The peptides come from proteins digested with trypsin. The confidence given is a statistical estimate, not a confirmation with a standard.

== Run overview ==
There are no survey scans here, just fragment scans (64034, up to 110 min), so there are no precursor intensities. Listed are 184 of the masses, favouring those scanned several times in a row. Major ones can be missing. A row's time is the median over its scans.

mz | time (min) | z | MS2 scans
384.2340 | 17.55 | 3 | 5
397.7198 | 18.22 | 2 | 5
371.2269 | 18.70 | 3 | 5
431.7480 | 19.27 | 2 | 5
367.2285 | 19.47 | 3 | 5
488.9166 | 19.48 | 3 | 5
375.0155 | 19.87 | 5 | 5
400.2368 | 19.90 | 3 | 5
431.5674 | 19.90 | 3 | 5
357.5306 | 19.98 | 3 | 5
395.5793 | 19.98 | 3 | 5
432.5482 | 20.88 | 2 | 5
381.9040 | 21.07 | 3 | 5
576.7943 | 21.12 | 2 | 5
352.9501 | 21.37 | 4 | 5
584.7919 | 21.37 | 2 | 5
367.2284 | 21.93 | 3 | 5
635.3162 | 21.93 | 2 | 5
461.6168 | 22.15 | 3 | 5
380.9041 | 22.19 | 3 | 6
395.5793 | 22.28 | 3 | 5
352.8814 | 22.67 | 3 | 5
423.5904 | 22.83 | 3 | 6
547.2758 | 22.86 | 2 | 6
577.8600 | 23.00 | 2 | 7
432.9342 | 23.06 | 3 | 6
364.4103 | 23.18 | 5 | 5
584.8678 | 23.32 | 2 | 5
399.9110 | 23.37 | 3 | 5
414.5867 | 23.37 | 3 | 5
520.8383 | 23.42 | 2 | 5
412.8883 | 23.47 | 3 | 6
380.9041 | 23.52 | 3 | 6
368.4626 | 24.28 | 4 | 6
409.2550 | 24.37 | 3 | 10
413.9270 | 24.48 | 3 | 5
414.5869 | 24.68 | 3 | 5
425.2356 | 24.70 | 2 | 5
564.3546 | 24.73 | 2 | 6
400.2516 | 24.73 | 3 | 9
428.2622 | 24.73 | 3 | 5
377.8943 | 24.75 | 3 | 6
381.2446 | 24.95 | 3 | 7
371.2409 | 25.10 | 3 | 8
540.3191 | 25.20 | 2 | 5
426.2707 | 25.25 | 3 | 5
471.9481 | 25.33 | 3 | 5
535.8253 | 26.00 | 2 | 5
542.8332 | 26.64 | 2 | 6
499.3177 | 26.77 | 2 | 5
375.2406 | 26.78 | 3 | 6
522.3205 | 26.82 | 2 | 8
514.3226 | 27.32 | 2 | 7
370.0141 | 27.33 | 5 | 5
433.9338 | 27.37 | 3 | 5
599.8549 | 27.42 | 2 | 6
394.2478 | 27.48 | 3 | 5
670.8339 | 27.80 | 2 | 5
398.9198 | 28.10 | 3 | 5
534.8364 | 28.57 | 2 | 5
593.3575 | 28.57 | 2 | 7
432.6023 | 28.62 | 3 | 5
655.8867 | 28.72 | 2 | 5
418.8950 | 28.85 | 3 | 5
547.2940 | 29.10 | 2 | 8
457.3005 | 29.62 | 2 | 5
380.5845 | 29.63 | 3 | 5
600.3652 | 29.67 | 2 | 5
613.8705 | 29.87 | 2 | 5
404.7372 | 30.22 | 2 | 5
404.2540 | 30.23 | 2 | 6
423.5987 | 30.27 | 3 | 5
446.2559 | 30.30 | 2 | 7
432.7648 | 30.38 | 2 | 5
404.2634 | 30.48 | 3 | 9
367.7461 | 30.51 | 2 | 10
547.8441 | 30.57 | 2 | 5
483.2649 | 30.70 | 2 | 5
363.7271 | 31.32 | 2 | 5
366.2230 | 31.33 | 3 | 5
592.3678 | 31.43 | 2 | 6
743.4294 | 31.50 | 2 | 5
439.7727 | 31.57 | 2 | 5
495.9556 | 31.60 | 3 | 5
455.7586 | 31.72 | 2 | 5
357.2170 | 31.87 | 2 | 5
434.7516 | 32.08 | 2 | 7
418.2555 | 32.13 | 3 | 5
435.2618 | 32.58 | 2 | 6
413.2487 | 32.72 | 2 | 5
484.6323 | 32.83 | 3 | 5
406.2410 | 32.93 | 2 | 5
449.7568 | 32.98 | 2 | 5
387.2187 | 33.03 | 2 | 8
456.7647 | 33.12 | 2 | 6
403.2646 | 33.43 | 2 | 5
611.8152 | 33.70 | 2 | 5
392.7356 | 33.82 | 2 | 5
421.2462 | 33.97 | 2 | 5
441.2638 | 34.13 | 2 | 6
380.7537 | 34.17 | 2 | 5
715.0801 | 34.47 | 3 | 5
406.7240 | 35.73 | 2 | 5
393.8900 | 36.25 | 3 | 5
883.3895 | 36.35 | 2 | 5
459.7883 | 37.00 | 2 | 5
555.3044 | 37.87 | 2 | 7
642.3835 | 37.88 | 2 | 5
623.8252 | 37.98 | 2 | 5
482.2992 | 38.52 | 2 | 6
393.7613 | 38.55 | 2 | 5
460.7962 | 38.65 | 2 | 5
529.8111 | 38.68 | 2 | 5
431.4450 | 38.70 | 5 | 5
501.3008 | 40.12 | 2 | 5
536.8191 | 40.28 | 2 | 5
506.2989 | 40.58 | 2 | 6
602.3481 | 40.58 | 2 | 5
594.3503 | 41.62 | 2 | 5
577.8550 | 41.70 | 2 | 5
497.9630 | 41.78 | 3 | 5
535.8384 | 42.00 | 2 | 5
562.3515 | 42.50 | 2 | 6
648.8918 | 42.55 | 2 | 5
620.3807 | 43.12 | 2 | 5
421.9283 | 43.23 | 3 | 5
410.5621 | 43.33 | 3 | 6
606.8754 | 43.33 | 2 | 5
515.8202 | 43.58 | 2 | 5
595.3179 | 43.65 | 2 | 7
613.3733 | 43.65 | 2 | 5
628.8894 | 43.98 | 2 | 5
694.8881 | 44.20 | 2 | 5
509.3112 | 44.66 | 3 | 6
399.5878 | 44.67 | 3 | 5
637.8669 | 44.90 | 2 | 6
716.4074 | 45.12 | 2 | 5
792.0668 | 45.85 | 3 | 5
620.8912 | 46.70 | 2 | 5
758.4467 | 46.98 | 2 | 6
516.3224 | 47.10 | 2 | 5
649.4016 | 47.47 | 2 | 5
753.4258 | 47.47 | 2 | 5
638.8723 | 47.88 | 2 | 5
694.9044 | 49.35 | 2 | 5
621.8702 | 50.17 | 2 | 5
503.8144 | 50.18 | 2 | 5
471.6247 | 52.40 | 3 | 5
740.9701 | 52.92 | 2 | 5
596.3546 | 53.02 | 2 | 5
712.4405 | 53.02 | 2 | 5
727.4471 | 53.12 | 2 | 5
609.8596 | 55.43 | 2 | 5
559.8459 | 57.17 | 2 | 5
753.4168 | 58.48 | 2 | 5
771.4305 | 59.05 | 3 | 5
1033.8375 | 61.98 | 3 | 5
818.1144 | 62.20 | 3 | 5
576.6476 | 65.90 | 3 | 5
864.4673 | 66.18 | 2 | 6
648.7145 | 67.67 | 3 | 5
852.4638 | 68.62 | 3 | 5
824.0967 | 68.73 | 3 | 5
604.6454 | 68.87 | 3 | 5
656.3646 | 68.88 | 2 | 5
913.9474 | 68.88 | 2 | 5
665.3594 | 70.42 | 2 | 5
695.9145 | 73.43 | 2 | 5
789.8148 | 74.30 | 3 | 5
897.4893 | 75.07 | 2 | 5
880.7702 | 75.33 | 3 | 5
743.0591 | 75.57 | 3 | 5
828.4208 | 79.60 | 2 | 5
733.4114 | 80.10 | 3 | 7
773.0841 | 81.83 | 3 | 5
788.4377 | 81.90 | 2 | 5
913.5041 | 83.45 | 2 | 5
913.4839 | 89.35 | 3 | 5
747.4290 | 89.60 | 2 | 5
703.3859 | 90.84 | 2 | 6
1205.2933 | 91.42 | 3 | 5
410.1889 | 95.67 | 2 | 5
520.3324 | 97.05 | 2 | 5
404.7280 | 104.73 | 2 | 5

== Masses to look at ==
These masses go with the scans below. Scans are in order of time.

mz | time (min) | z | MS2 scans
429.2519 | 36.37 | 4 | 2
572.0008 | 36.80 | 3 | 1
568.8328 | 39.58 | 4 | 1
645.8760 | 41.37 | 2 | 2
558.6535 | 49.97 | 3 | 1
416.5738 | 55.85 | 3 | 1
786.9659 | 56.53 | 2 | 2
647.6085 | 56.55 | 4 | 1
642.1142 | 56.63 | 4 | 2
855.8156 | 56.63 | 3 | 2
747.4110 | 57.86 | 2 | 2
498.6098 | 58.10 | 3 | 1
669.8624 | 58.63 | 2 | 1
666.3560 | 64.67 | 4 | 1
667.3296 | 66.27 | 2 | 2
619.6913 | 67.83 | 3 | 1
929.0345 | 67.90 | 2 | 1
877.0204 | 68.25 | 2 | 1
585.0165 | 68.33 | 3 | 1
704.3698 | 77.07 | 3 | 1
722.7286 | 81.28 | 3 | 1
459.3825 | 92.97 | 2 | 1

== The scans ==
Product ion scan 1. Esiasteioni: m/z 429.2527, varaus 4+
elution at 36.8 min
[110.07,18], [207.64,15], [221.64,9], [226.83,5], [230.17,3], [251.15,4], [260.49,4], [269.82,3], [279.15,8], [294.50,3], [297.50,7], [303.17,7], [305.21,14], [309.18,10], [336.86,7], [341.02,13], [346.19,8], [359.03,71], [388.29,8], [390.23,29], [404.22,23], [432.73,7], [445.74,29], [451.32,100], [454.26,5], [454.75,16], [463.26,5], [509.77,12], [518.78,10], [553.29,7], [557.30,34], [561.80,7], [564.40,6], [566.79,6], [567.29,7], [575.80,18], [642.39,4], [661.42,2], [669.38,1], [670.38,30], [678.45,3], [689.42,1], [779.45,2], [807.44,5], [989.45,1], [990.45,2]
Peak assignments: imm H at 110.07 | b1 2+ at 221.64 | int. LH at 251.15 | b4 3+ at 269.82 | b2 2+ at 279.15 | cleaved tag at 305.21 | b6 3+ at 346.19 | b4 2+ at 404.22 | b5-H2O 2+ at 445.74 | y1 at 451.32 | b5 2+ at 454.75 | b6-H2O 2+ at 509.77 | b6 2+ at 518.78 | b2 at 557.30 | y2 at 564.40 | b7-H2O 2+ at 566.79 | b7-NH3 2+ at 567.29 | b7 2+ at 575.80 | a3 at 642.39 | y3-NH3 at 661.42 | b3 at 670.38 | y3 at 678.45 | a4 at 779.45 | b4 at 807.44
Matches:
1. [TMTpro]-HDLHTQNIK[TMTpro], probability 99%

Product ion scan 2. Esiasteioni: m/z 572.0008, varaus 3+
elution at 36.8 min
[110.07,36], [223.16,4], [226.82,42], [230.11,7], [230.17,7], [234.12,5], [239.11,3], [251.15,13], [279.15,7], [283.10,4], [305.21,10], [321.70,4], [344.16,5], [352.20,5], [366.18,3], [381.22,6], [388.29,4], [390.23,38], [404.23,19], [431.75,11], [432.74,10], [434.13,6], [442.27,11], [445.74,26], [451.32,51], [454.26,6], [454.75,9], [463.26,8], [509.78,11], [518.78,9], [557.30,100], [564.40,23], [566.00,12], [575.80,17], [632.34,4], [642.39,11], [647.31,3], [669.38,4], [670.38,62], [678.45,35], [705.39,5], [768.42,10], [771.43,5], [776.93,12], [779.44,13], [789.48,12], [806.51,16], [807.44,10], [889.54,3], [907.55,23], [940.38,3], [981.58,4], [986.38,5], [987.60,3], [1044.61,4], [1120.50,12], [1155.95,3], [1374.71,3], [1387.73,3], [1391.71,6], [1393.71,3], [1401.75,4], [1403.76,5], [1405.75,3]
Same neutral mass as scan 1, at another charge and at about the same time. The peaks in common include that scan's b3, b4 2+, b5 2+, b6 2+, b7 2+, y1, y2 and y3.
Peak assignments: imm H at 110.07 | int. LH-CO at 223.16 | int. TQ at 230.11 | int. HT at 239.11 | int. LH at 251.15 | b2 2+ at 279.15 | cleaved tag at 305.21 | int. TQN at 344.16 | int. LHT at 352.20 | int. DLH at 366.18 | b4 2+ at 404.23 | b1 at 442.27 | b5-H2O 2+ at 445.74 | y1 at 451.32 | b5 2+ at 454.75 | b6-H2O 2+ at 509.78 | b6 2+ at 518.78 | b2 at 557.30 | y2 at 564.40 | precursor-H2O 3+ at 566.00 | b7 2+ at 575.80 | b8 2+ at 632.34 | a3 at 642.39 | b3 at 670.38 | y3 at 678.45 | y4-NH3 at 789.48 | y4 at 806.51 | y5-H2O at 889.54 | y5 at 907.55 | y6 at 1044.61
Matches:
1. [TMTpro]-HDLHTQNIK[TMTpro], probability 99%

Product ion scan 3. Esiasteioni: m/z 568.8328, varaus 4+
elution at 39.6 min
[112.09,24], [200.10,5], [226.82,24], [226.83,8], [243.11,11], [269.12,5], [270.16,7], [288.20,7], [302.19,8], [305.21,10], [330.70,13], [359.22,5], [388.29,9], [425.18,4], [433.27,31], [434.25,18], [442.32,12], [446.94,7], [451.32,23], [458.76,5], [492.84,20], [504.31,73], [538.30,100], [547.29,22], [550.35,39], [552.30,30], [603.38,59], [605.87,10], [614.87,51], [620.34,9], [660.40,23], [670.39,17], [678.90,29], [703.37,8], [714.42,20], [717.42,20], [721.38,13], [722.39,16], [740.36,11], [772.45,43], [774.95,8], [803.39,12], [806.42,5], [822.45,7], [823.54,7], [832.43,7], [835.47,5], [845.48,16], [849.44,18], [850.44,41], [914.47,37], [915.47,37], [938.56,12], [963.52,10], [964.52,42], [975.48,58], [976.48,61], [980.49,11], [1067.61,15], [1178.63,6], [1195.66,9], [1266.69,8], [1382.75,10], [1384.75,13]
Peak assignments: int. QA at 200.10 | int. GGQ at 243.11 | cleaved tag at 305.21 | b1 at 433.27 | y2 2+ at 442.32 | y1 at 451.32 | y3 2+ at 492.84 | b2 at 504.31 | y4 2+ at 550.35 | b3 at 603.38 | y5-H2O 2+ at 605.87 | y5 2+ at 614.87 | b4 at 660.40 | y6-NH3 2+ at 670.39 | y6 2+ at 678.90 | y7 2+ at 714.42 | b5 at 717.42 | y10 2+ at 835.47 | b6 at 845.48
Matches:
1. [TMTpro]-QAVGGQAQEDTK[TMTpro]K[TMTpro], probability 99%

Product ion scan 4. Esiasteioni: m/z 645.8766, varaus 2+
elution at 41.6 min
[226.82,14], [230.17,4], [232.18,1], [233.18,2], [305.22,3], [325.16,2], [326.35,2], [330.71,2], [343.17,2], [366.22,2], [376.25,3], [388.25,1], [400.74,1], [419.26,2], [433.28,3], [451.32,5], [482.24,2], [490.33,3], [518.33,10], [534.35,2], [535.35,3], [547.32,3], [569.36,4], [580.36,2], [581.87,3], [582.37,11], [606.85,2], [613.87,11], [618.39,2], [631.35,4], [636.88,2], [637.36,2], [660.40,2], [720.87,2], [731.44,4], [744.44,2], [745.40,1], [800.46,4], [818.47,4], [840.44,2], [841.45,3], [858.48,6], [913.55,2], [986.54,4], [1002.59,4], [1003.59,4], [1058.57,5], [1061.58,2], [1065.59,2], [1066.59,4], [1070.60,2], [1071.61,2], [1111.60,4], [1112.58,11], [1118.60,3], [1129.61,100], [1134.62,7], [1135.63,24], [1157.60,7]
Peak assignments: cleaved tag at 305.22 | y3-NH3 at 343.17 | b1 at 433.28 | b2 at 547.32 | y6 at 631.35 | precursor-H2O 2+ at 636.88 | precursor-NH3 2+ at 637.36 | b3 at 660.40 | b4 at 731.44 | y7 at 744.44 | b5-H2O at 800.46 | b5 at 818.47 | y8-NH3 at 841.45 | y8 at 858.48 | b6-H2O at 913.55
Matches:
1. [TMTpro]-QNIASIQGR, probability 90%

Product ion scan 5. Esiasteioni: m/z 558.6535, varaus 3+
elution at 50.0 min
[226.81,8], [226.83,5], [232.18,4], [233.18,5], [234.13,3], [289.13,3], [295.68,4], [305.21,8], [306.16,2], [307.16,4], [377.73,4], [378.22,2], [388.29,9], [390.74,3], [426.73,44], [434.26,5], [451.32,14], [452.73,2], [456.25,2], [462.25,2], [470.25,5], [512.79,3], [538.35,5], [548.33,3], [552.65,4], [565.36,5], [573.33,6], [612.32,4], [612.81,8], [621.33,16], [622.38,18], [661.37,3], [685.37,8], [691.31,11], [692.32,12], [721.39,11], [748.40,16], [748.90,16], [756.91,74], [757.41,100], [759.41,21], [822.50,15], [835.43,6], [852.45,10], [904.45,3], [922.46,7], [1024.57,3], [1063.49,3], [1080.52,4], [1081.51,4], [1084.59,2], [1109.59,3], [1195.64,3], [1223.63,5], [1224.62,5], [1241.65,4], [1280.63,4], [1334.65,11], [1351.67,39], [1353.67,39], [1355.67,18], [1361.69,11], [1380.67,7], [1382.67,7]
Peak assignments: b2 2+ at 295.68 | cleaved tag at 305.21 | b4 2+ at 426.73 | b1 at 434.26 | y1 at 451.32 | b5 2+ at 470.25 | y2-NH3 at 548.33 | precursor-H2O 3+ at 552.65 | y2 at 565.36 | b2-NH3 at 573.33 | b8 2+ at 612.32 | y3 at 622.38 | y5 at 822.50 | b4-NH3 at 835.43 | b4 at 852.45 | b5-NH3 at 922.46 | y7 at 1084.59 | b7 at 1109.59 | a8 at 1195.64 | b8 at 1223.63
Matches:
1. [TMTpro]-ERFDSLGNK[TMTpro], probability 99%

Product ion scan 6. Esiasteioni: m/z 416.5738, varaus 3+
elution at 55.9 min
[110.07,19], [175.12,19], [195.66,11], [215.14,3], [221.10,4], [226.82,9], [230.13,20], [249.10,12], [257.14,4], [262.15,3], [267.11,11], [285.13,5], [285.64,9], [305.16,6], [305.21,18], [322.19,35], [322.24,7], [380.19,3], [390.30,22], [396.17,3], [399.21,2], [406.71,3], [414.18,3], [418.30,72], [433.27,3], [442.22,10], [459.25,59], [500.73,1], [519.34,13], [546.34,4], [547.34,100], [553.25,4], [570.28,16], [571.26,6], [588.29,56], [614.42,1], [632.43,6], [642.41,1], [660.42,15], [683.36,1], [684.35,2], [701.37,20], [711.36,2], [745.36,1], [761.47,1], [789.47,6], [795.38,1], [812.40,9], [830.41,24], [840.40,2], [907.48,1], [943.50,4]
Peak assignments: imm H at 110.07 | y1 at 175.12 | y3 2+ at 230.13 | int. EH-H2O at 249.10 | int. HF-CO at 257.14 | int. EH at 267.11 | int. HF at 285.13 | y4-H2O 2+ at 285.64 | y2-NH3 at 305.16 | cleaved tag at 305.21 | y2 at 322.19 | int. IEH at 380.19 | a1 at 390.30 | int. EHF-H2O at 396.17 | y6-H2O 2+ at 406.71 | int. EHF at 414.18 | b1 at 418.30 | y3-NH3 at 442.22 | y3 at 459.25 | a2 at 519.34 | b2 at 547.34 | y4-H2O at 570.28 | y4-NH3 at 571.26 | y4 at 588.29 | a3 at 632.43 | b3-H2O at 642.41 | b3 at 660.42 | y5-H2O at 683.36 | y5-NH3 at 684.35 | y5 at 701.37 | a4 at 761.47 | b4 at 789.47 | y6-H2O at 812.40 | y6 at 830.41
Matches:
1. [TMTpro]-IEIEHFR, probability 99%

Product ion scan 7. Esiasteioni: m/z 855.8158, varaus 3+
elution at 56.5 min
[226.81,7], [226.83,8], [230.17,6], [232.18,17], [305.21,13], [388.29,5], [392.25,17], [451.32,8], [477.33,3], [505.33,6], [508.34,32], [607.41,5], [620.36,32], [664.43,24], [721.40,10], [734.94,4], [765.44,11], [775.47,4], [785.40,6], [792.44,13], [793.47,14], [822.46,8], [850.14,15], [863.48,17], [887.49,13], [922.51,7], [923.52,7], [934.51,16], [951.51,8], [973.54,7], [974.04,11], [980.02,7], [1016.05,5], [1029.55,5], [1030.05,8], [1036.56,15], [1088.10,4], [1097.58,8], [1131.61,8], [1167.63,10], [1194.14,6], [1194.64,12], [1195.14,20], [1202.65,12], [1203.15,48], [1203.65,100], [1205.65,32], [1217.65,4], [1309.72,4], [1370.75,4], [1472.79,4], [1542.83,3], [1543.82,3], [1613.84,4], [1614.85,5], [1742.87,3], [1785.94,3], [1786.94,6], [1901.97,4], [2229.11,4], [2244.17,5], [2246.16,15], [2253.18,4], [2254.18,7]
Peak assignments: cleaved tag at 305.21 | b1 at 392.25 | y1 at 451.32 | a2 at 477.33 | b2 at 505.33 | y2 at 508.34 | y3 at 607.41 | b3 at 620.36 | y4 at 664.43 | b4 at 721.40 | y8 2+ at 734.94 | b9 2+ at 765.44 | y5-H2O at 775.47 | b5 at 792.44 | y5 at 793.47 | b10 2+ at 822.46 | precursor-NH3 3+ at 850.14 | b6 at 863.48 | y6 at 922.51 | y6 isotope at 923.52 | b7 at 934.51 | b12 2+ at 951.51 | y13 2+ at 973.54 | y13 2+ isotope at 974.04 | b13 2+ at 980.02 | b14 2+ at 1029.55 | b14 2+ isotope at 1030.05 | y7 at 1036.56 | b8 at 1097.58
Matches:
1. [TMTpro]-SIDTAAAYK[TMTpro]NEEGVGK[TMTpro], probability 99%

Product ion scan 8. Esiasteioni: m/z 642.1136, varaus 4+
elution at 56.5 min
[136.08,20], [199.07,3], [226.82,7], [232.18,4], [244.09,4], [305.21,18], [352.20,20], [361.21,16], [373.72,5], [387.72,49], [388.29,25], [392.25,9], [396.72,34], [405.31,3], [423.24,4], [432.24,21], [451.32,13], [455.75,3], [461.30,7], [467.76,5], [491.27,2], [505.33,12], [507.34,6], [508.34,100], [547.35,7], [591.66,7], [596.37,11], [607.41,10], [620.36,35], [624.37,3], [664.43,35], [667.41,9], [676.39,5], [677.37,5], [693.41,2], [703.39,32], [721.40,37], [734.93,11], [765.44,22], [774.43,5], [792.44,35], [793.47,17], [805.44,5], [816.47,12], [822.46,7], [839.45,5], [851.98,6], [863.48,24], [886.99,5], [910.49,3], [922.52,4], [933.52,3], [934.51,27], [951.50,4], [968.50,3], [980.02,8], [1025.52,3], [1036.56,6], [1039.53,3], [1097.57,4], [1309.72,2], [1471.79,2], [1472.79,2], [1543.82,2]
Same neutral mass as scan 7, at another charge and at about the same time. Shared peaks include that scan's y1, y2, y3, y4, y5, y6, y7 and y8 2+.
Peak assignments: imm Y at 136.08 | int. NE at 244.09 | cleaved tag at 305.21 | b1 at 392.25 | y1 at 451.32 | b2 at 505.33 | y2 at 508.34 | int. K[TMTpro]N at 547.35 | int. YK[TMTpro] at 596.37 | y3 at 607.41 | b3 at 620.36 | y4 at 664.43 | int. AYK[TMTpro] at 667.41 | int. K[TMTpro]NE at 676.39 | a4 at 693.41 | b4-H2O at 703.39 | b4 at 721.40 | y8 2+ at 734.93 | b9 2+ at 765.44 | b5-H2O at 774.43 | b5 at 792.44 | y5 at 793.47 | int. K[TMTpro]NEE at 805.44 | y9 2+ at 816.47 | b10 2+ at 822.46 | int. YK[TMTpro]NE at 839.45 | y10 2+ at 851.98 | b6 at 863.48 | b11 2+ at 886.99 | y6 at 922.52 | b7 at 934.51 | b12 2+ at 951.50 | b13 2+ at 980.02 | y7 at 1036.56 | b8 at 1097.57
Matches:
1. [TMTpro]-SIDTAAAYK[TMTpro]NEEGVGK[TMTpro], probability 99%

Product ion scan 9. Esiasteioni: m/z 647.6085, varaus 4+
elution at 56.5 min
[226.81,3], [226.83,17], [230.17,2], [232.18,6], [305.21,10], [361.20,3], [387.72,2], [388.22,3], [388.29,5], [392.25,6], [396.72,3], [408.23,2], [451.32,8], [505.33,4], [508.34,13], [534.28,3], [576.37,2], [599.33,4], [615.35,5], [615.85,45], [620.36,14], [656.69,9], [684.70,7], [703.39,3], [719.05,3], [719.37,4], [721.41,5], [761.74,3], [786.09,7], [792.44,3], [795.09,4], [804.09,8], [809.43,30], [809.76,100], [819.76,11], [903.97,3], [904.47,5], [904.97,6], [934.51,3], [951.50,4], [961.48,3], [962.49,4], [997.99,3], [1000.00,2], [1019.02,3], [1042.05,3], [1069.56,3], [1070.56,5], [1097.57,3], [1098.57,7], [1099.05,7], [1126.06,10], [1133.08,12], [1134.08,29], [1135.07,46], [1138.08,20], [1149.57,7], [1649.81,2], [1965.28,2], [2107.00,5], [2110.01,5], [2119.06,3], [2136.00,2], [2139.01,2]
Relative to scan 7, the neutral mass is about 21.98 Da heavier. Shared peaks include that scan's b2, b3, b4, b5, b7, b8, y1 and y2. Shifted by that mass, divided by the ion's charge: scan 7's b12 2+ to 962.49.
Peak assignments: cleaved tag at 305.21 | b1 at 392.25 | y5 2+ at 408.23 | y1 at 451.32 | b2 at 505.33 | y2 at 508.34 | y11 3+ at 599.33 | b3 at 620.36 | y13 3+ at 656.69 | b4-H2O at 703.39 | b4 at 721.41 | b5 at 792.44 | b7 at 934.51 | b12 2+ at 962.49 | y14 2+ at 1042.05 | b8 at 1097.57 | b15-H2O at 2119.06
Matches:
1. [TMTpro]-SIDTAAAYK[TMTpro]NEEGVGK[TMTpro] + a sodium ion in place of a proton (+21.982 Da) (site open), probability 90%

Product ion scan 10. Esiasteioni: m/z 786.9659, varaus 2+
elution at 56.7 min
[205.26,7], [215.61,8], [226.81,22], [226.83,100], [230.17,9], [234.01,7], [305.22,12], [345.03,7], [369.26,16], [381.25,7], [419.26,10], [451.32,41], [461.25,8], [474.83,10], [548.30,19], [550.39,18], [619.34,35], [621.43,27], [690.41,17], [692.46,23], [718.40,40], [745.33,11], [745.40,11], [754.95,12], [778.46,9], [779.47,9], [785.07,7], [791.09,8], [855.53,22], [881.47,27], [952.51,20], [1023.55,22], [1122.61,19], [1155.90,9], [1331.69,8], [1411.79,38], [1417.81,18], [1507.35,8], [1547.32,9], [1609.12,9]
Peak assignments: cleaved tag at 305.22 | b1 at 419.26 | y1 at 451.32 | b2 at 548.30 | y2 at 550.39 | b3 at 619.34 | y3 at 621.43 | a4 at 690.41 | y4 at 692.46 | b4 at 718.40 | precursor-NH3 2+ at 778.46 | y5 at 855.53 | b5 at 881.47 | b6 at 952.51 | b7 at 1023.55 | b8 at 1122.61
Matches:
1. [TMTpro]-NEAVYAAVK[TMTpro], probability 99%

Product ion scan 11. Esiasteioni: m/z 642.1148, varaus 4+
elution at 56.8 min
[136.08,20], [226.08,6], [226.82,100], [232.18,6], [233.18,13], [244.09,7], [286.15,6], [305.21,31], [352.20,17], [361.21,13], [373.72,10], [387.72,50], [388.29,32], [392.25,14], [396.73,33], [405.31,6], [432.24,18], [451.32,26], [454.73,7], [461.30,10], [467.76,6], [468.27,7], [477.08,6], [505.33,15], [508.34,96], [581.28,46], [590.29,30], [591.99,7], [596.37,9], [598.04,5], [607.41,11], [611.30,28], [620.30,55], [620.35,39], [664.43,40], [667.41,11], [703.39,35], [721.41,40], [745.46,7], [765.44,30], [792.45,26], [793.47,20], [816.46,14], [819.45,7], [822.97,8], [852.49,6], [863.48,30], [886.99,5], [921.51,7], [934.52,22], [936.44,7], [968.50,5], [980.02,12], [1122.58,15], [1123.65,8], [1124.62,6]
Same neutral mass as scan 7, at another charge and at about the same time. The peaks in common include scan 7's b7, b9 2+, b13 2+, y1, y2, y3, y4 and y5.
Peak assignments: imm Y at 136.08 | int. NE-H2O at 226.08 | int. NE at 244.09 | cleaved tag at 305.21 | b1 at 392.25 | y1 at 451.32 | b2 at 505.33 | y2 at 508.34 | int. YK[TMTpro] at 596.37 | y3 at 607.41 | b3 at 620.35 | y4 at 664.43 | int. AYK[TMTpro] at 667.41 | b4-H2O at 703.39 | b4 at 721.41 | b9 2+ at 765.44 | b5 at 792.45 | y5 at 793.47 | y9 2+ at 816.46 | b6 at 863.48 | b11 2+ at 886.99 | b7 at 934.52 | b13 2+ at 980.02
Matches:
1. [TMTpro]-SIDTAAAYK[TMTpro]NEEGVGK[TMTpro], probability 99%

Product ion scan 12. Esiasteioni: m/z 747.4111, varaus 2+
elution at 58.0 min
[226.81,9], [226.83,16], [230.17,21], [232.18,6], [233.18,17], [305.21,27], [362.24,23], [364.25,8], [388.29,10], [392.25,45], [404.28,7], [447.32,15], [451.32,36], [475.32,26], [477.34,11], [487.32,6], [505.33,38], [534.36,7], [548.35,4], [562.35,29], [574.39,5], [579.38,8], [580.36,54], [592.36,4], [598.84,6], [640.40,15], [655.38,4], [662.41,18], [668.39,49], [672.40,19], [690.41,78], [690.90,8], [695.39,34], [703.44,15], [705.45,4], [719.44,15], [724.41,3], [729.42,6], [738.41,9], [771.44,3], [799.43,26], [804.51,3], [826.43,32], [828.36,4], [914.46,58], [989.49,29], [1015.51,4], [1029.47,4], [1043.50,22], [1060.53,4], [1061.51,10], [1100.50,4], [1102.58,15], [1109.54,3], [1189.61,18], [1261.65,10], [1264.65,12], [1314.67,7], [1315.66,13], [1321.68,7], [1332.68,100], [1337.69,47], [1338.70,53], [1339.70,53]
Peak assignments: cleaved tag at 305.21 | a1 at 364.25 | b1 at 392.25 | y1 at 451.32 | a2 at 477.34 | b2-H2O at 487.32 | b2 at 505.33 | y2-H2O at 562.35 | y2 at 580.36 | a3 at 640.40 | b3 at 668.39 | y3 at 695.39 | precursor-H2O 2+ at 738.41 | a4 at 771.44 | b4 at 799.43 | y4 at 826.43 | b5 at 914.46 | y5 at 989.49 | a6 at 1015.51 | b6 at 1043.50 | y6 at 1102.58
Matches:
1. [TMTpro]-SLYMDEK[TMTpro], probability 99%

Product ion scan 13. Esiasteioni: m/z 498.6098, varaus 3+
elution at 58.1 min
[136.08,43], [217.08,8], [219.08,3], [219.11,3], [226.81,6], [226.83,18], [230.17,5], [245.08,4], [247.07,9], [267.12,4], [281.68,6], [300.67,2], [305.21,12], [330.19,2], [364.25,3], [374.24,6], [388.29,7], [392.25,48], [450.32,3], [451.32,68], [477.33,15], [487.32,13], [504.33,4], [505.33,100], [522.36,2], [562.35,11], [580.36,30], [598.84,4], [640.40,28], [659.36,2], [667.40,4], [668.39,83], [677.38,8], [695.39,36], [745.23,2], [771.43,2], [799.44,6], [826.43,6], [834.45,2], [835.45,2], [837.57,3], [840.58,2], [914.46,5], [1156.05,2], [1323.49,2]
Same neutral mass as scan 12, in a different charge state and at about the same time. The peaks in common include scan 12's b2, b3, b4, b5, y1, y2, y3 and y4.
Peak assignments: imm Y at 136.08 | int. DE-CO at 217.08 | int. MD-CO at 219.08 | int. DE at 245.08 | int. MD at 247.07 | y2-H2O 2+ at 281.68 | cleaved tag at 305.21 | a1 at 364.25 | b1 at 392.25 | y1 at 451.32 | a2 at 477.33 | b2-H2O at 487.32 | b2 at 505.33 | y2-H2O at 562.35 | y2 at 580.36 | a3 at 640.40 | b3 at 668.39 | y3-H2O at 677.38 | y3 at 695.39 | a4 at 771.43 | b4 at 799.44 | y4 at 826.43 | b5 at 914.46
Matches:
1. [TMTpro]-SLYMDEK[TMTpro], probability 99%

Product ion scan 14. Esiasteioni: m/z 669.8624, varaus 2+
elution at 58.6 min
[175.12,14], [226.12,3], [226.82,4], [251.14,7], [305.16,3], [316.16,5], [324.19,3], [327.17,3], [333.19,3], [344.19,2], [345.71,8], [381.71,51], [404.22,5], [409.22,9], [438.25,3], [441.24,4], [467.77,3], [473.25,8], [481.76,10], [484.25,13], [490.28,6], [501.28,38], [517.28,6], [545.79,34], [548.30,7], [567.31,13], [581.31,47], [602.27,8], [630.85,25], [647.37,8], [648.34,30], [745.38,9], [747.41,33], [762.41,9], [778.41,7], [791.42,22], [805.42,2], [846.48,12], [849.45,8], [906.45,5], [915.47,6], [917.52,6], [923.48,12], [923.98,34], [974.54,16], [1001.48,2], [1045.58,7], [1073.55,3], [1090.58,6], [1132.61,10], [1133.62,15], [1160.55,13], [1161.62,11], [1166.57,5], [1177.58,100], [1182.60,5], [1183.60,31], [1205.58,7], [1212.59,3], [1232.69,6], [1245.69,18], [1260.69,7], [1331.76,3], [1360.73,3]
Peak assignments: y1 at 175.12 | y2-NH3 at 305.16 | y4-NH3 at 473.25 | y4 at 490.28 | b2 at 548.30 | b3 at 647.37 | b4 at 778.41 | y7 at 791.42 | b5 at 849.45 | y8 at 906.45
Matches:
1. [TMTpro]-QDVMAPAFR, probability 90%
Another precursor seems to contribute: [TMTpro]-RGEDISAGAVVFPAGTR (3+), giving y3 at 333.19 | y4 at 404.22 | y5 at 501.28 | y6 at 648.34 | y7 at 747.41 | b4 at 762.41 | y8 at 846.48 | y9 at 917.52 | y10 at 974.54 | y11 at 1045.58 | b8 at 1090.58 | y12 at 1132.61 | b9 at 1161.62 | y13 at 1245.69 | b10 at 1260.69 | y14 at 1360.73

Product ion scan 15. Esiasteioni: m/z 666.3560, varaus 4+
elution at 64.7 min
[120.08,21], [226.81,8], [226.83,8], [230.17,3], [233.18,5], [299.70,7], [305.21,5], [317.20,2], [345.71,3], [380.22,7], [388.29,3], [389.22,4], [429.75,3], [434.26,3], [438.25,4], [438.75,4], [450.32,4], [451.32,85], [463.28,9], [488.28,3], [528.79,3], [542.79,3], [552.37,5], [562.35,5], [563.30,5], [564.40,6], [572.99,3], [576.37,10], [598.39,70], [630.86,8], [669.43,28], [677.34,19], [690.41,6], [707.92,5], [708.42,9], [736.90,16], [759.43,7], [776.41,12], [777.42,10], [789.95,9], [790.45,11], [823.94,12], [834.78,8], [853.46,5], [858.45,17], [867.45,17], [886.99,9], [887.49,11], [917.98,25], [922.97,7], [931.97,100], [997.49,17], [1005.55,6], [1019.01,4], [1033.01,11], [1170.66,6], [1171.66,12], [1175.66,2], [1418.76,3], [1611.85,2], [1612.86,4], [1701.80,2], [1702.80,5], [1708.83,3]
Peak assignments: imm F at 120.08 | y2 2+ at 299.70 | cleaved tag at 305.21 | y1 at 451.32 | b2 at 463.28 | b3 at 576.37 | y2 at 598.39 | b9 2+ at 630.86 | y3 at 669.43 | b4 at 690.41 | b11 2+ at 736.90 | b5-H2O at 759.43 | b13 2+ at 823.94 | b14-H2O 2+ at 858.45 | b14 2+ at 867.45 | b15-H2O 2+ at 922.97 | b15 2+ at 931.97 | b16 2+ at 997.49 | b7 at 1005.55 | b17 2+ at 1033.01
Matches:
1. [TMTpro]-GTLNSVEVRPDSSSEMAFK[TMTpro], probability 99%

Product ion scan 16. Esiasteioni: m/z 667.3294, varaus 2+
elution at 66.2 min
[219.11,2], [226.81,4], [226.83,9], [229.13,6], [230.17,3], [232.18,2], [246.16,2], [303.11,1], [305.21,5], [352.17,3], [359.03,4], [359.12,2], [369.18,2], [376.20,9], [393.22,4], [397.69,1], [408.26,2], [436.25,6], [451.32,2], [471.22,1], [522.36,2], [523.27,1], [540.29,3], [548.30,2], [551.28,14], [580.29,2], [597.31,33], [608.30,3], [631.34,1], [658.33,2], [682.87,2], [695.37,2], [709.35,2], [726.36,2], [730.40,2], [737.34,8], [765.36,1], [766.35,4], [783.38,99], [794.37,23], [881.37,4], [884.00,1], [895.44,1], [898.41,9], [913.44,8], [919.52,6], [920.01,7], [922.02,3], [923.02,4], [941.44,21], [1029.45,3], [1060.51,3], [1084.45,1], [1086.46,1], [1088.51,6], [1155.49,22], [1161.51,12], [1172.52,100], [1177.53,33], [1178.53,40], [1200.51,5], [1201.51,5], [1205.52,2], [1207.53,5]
Peak assignments: int. FA at 219.11 | y2-NH3 at 229.13 | y2 at 246.16 | cleaved tag at 305.21 | int. GFF at 352.17 | int. DGEG at 359.12 | y3-NH3 at 376.20 | y3 at 393.22 | a1 at 408.26 | b1 at 436.25 | y4-NH3 at 523.27 | y4 at 540.29 | b2 at 551.28 | y5-NH3 at 580.29 | y5 at 597.31 | b3 at 608.30 | precursor-H2O 2+ at 658.33 | a4 at 709.35 | y6 at 726.36 | b4 at 737.34 | y7-H2O at 765.36 | y7-NH3 at 766.35 | y7 at 783.38 | b5 at 794.37 | y8-NH3 at 881.37 | y8 at 898.41 | a6 at 913.44 | b6 at 941.44 | a7 at 1060.51 | b7 at 1088.51
Matches:
1. [TMTpro]-MDGEGFFAR, probability 99%

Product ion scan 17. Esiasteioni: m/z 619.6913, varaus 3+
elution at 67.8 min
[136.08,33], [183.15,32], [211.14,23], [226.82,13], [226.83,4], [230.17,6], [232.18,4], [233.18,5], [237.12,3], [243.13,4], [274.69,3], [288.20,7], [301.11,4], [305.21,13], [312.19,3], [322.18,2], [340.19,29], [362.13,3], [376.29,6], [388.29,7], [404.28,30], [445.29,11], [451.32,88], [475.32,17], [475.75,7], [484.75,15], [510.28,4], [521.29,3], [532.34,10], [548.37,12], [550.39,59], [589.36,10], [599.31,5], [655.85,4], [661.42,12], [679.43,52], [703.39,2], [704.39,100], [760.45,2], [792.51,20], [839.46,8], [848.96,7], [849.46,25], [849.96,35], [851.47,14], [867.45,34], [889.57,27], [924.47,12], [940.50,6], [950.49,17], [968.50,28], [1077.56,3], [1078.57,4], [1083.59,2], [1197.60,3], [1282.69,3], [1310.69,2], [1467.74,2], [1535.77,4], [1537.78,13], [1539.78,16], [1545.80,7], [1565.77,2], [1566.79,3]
Peak assignments: imm Y at 136.08 | int. PL-CO at 183.15 | int. PL at 211.14 | int. LE at 243.13 | int. AGGD at 301.11 | cleaved tag at 305.21 | int. TPL at 312.19 | int. PLE-H2O at 322.18 | int. PLE at 340.19 | a1 at 376.29 | b1 at 404.28 | y5 2+ at 445.29 | y1 at 451.32 | b2 at 475.32 | b3 at 532.34 | y2 at 550.39 | b4 at 589.36 | y3-H2O at 661.42 | y3 at 679.43 | b5 at 704.39 | y4 at 792.51 | a6 at 839.46 | b6 at 867.45 | y5 at 889.57 | a7 at 940.50 | b7-H2O at 950.49 | b7 at 968.50
Matches:
1. [TMTpro]-VAGGDYTPLEVK[TMTpro], probability 99%

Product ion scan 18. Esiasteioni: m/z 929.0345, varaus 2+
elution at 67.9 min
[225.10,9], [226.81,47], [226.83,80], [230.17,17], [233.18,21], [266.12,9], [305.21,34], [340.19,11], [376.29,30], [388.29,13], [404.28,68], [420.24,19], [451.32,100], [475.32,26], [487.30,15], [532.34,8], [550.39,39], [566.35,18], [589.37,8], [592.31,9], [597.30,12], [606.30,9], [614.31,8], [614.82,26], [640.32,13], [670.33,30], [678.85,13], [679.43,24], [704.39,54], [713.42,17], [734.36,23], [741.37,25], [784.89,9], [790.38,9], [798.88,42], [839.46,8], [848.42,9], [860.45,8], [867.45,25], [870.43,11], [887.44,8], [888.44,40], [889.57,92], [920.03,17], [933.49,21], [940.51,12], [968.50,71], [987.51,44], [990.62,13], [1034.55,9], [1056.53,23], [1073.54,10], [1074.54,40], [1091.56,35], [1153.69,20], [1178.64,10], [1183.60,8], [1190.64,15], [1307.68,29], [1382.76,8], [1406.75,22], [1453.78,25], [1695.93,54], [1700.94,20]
Same neutral mass as scan 17, at another charge and at about the same time. Shared peaks include that scan's b4, b5, b6, b7, y1, y2, y3 and y5.
Peak assignments: cleaved tag at 305.21 | int. PLE at 340.19 | a1 at 376.29 | b1 at 404.28 | y1 at 451.32 | b2 at 475.32 | y6-NH3 2+ at 487.30 | b3 at 532.34 | y2 at 550.39 | b4 at 589.37 | y3 at 679.43 | b5 at 704.39 | a6 at 839.46 | b6 at 867.45 | y5 at 889.57 | precursor-H2O 2+ at 920.03 | a7 at 940.51 | b7 at 968.50 | y6 at 990.62 | y7 at 1153.69 | b9 at 1178.64 | b10 at 1307.68 | y10 at 1382.76 | b11 at 1406.75 | y11 at 1453.78
Matches:
1. [TMTpro]-VAGGDYTPLEVK[TMTpro], probability 99%
Another precursor seems to contribute: [TMTpro]-DGYTFVSHQQEVGTGYFDK[TMTpro] (3+), giving y2 at 566.35 | b3 at 640.32 | y3 at 713.42 | b4 at 741.37 | b5 at 888.44 | y5 at 933.49 | b6 at 987.51 | y6 at 1034.55 | b7 at 1074.54 | y7 at 1091.56 | y8 at 1190.64

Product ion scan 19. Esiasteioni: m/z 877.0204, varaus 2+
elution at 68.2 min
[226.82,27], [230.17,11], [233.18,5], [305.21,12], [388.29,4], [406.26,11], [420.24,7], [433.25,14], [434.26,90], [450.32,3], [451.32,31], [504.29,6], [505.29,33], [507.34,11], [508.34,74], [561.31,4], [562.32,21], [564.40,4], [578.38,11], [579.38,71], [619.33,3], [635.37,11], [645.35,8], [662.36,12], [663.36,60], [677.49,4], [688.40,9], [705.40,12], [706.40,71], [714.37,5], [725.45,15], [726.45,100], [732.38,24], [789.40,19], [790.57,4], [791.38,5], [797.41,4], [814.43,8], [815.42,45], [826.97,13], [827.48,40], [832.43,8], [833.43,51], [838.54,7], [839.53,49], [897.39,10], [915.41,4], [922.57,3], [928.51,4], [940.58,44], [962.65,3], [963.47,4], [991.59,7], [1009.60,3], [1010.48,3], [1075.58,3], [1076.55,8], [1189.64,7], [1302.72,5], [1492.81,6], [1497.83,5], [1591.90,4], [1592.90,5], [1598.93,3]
Peak assignments: cleaved tag at 305.21 | b1 at 420.24 | y1 at 451.32 | y2 at 564.40 | y3 at 677.49 | y4 at 790.57 | b5 at 791.38 | y6 at 962.65 | b7 at 963.47 | b8 at 1076.55 | b9 at 1189.64 | b10 at 1302.72
Matches:
1. [TMTpro]-DQGADTALLIK[TMTpro], probability 90%

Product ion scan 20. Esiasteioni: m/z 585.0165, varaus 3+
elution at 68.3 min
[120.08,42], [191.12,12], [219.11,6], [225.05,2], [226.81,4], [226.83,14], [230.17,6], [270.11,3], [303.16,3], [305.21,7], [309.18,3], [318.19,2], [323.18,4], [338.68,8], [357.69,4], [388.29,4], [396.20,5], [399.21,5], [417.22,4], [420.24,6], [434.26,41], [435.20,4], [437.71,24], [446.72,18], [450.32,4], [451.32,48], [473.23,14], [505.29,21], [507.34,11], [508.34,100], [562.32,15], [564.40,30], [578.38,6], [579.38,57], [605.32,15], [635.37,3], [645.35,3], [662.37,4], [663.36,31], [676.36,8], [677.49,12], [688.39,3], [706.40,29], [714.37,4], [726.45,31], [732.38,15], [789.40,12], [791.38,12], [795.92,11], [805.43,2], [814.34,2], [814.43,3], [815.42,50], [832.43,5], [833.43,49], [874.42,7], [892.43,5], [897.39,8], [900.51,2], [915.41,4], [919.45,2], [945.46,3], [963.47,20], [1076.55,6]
Same neutral mass as scan 19, in a different charge state and at about the same time. The peaks in common include that scan's b1, b5, b7, b8, y1, y2 and y3.
Peak assignments: cleaved tag at 305.21 | b1 at 420.24 | y1 at 451.32 | y2 at 564.40 | b3 at 605.32 | b4 at 676.36 | y3 at 677.49 | b5 at 791.38 | b6-H2O at 874.42 | b6 at 892.43 | b7-H2O at 945.46 | b7 at 963.47 | b8 at 1076.55
Matches:
1. [TMTpro]-DQGADTALLIK[TMTpro], probability 99%

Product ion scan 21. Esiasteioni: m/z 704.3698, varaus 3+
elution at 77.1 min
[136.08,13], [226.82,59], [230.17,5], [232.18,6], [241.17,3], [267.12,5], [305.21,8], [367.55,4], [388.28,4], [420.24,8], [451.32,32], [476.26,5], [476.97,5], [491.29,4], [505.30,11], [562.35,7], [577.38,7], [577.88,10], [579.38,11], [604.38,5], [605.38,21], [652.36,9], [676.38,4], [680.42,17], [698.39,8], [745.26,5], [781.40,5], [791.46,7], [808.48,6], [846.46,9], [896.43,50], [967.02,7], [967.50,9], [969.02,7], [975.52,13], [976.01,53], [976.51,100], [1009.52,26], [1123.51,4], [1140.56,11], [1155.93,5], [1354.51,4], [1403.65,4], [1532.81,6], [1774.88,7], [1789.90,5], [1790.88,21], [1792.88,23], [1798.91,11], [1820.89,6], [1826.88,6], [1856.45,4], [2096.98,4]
Peak assignments: imm Y at 136.08 | cleaved tag at 305.21 | y1 at 451.32 | b2 at 505.30 | y2-NH3 at 562.35 | y2 at 579.38 | b3 at 652.36 | y3 at 680.42 | b4 at 781.40 | y4-NH3 at 791.46 | y4 at 808.48 | b5 at 896.43 | b6 at 1009.52 | b7 at 1140.56
Matches:
1. [TMTpro]-AEFEDLMYQTQK[TMTpro], probability 99%

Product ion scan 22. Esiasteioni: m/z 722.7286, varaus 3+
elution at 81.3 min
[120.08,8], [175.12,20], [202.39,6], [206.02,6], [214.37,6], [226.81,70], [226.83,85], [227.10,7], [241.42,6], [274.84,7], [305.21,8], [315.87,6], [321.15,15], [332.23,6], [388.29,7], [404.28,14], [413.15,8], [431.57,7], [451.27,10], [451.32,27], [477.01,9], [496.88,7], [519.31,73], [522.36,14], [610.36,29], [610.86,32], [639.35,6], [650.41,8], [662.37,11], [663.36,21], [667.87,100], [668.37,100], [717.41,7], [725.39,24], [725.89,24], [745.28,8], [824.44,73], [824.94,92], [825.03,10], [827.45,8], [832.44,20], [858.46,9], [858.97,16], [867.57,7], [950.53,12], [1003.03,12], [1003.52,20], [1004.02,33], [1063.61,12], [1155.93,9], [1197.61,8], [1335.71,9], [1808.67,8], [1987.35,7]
Peak assignments: y1 at 175.12 | cleaved tag at 305.21 | y2-NH3 at 321.15 | b1 at 404.28 | y3 at 451.27 | b2 at 519.31 | y10 2+ at 610.36 | y10 2+ isotope at 610.86 | y11 2+ at 667.87 | y11 2+ isotope at 668.37 | b4 at 717.41 | y12 2+ at 725.39 | y12 2+ isotope at 725.89 | y14 2+ at 824.44 | y14 2+ isotope at 824.94 | b5 at 832.44 | b13 2+ at 858.46 | b13 2+ isotope at 858.97 | y8 at 950.53 | y9 at 1063.61
Matches:
1. [TMTpro]-VDPTN[Deamidated]DRLSALVEIYR, probability 90%

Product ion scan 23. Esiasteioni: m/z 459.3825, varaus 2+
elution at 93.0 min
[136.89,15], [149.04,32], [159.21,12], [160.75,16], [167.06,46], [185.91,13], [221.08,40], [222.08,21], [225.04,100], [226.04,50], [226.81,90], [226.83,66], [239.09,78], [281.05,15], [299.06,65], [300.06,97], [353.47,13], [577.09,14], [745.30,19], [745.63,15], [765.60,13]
Peak assignments: -
Matches: not identified

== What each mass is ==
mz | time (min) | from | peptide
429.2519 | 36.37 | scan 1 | [TMTpro]-HDLHTQNIK[TMTpro]
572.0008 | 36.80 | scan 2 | [TMTpro]-HDLHTQNIK[TMTpro]
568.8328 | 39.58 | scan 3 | [TMTpro]-QAVGGQAQEDTK[TMTpro]K[TMTpro]
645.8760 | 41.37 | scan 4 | [TMTpro]-QNIASIQGR
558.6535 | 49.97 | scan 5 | [TMTpro]-ERFDSLGNK[TMTpro]
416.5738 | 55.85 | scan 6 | [TMTpro]-IEIEHFR
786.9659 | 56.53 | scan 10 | [TMTpro]-NEAVYAAVK[TMTpro]
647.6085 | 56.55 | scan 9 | [TMTpro]-SIDTAAAYK[TMTpro]NEEGVGK[TMTpro], carrying a sodium ion in place of a proton (+21.982 Da) at an undetermined site
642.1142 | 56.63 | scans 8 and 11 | [TMTpro]-SIDTAAAYK[TMTpro]NEEGVGK[TMTpro]
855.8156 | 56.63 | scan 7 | [TMTpro]-SIDTAAAYK[TMTpro]NEEGVGK[TMTpro]
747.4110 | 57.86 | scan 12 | [TMTpro]-SLYMDEK[TMTpro]
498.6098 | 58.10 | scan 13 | [TMTpro]-SLYMDEK[TMTpro]
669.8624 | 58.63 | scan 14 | [TMTpro]-QDVMAPAFR
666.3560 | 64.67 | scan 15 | [TMTpro]-GTLNSVEVRPDSSSEMAFK[TMTpro]
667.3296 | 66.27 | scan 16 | [TMTpro]-MDGEGFFAR
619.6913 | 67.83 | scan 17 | [TMTpro]-VAGGDYTPLEVK[TMTpro]
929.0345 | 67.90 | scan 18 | [TMTpro]-VAGGDYTPLEVK[TMTpro]
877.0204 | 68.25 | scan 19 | [TMTpro]-DQGADTALLIK[TMTpro]
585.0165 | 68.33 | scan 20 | [TMTpro]-DQGADTALLIK[TMTpro]
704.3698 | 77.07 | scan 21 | [TMTpro]-AEFEDLMYQTQK[TMTpro]
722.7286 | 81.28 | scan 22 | [TMTpro]-VDPTN[Deamidated]DRLSALVEIYR
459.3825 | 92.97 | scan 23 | unassigned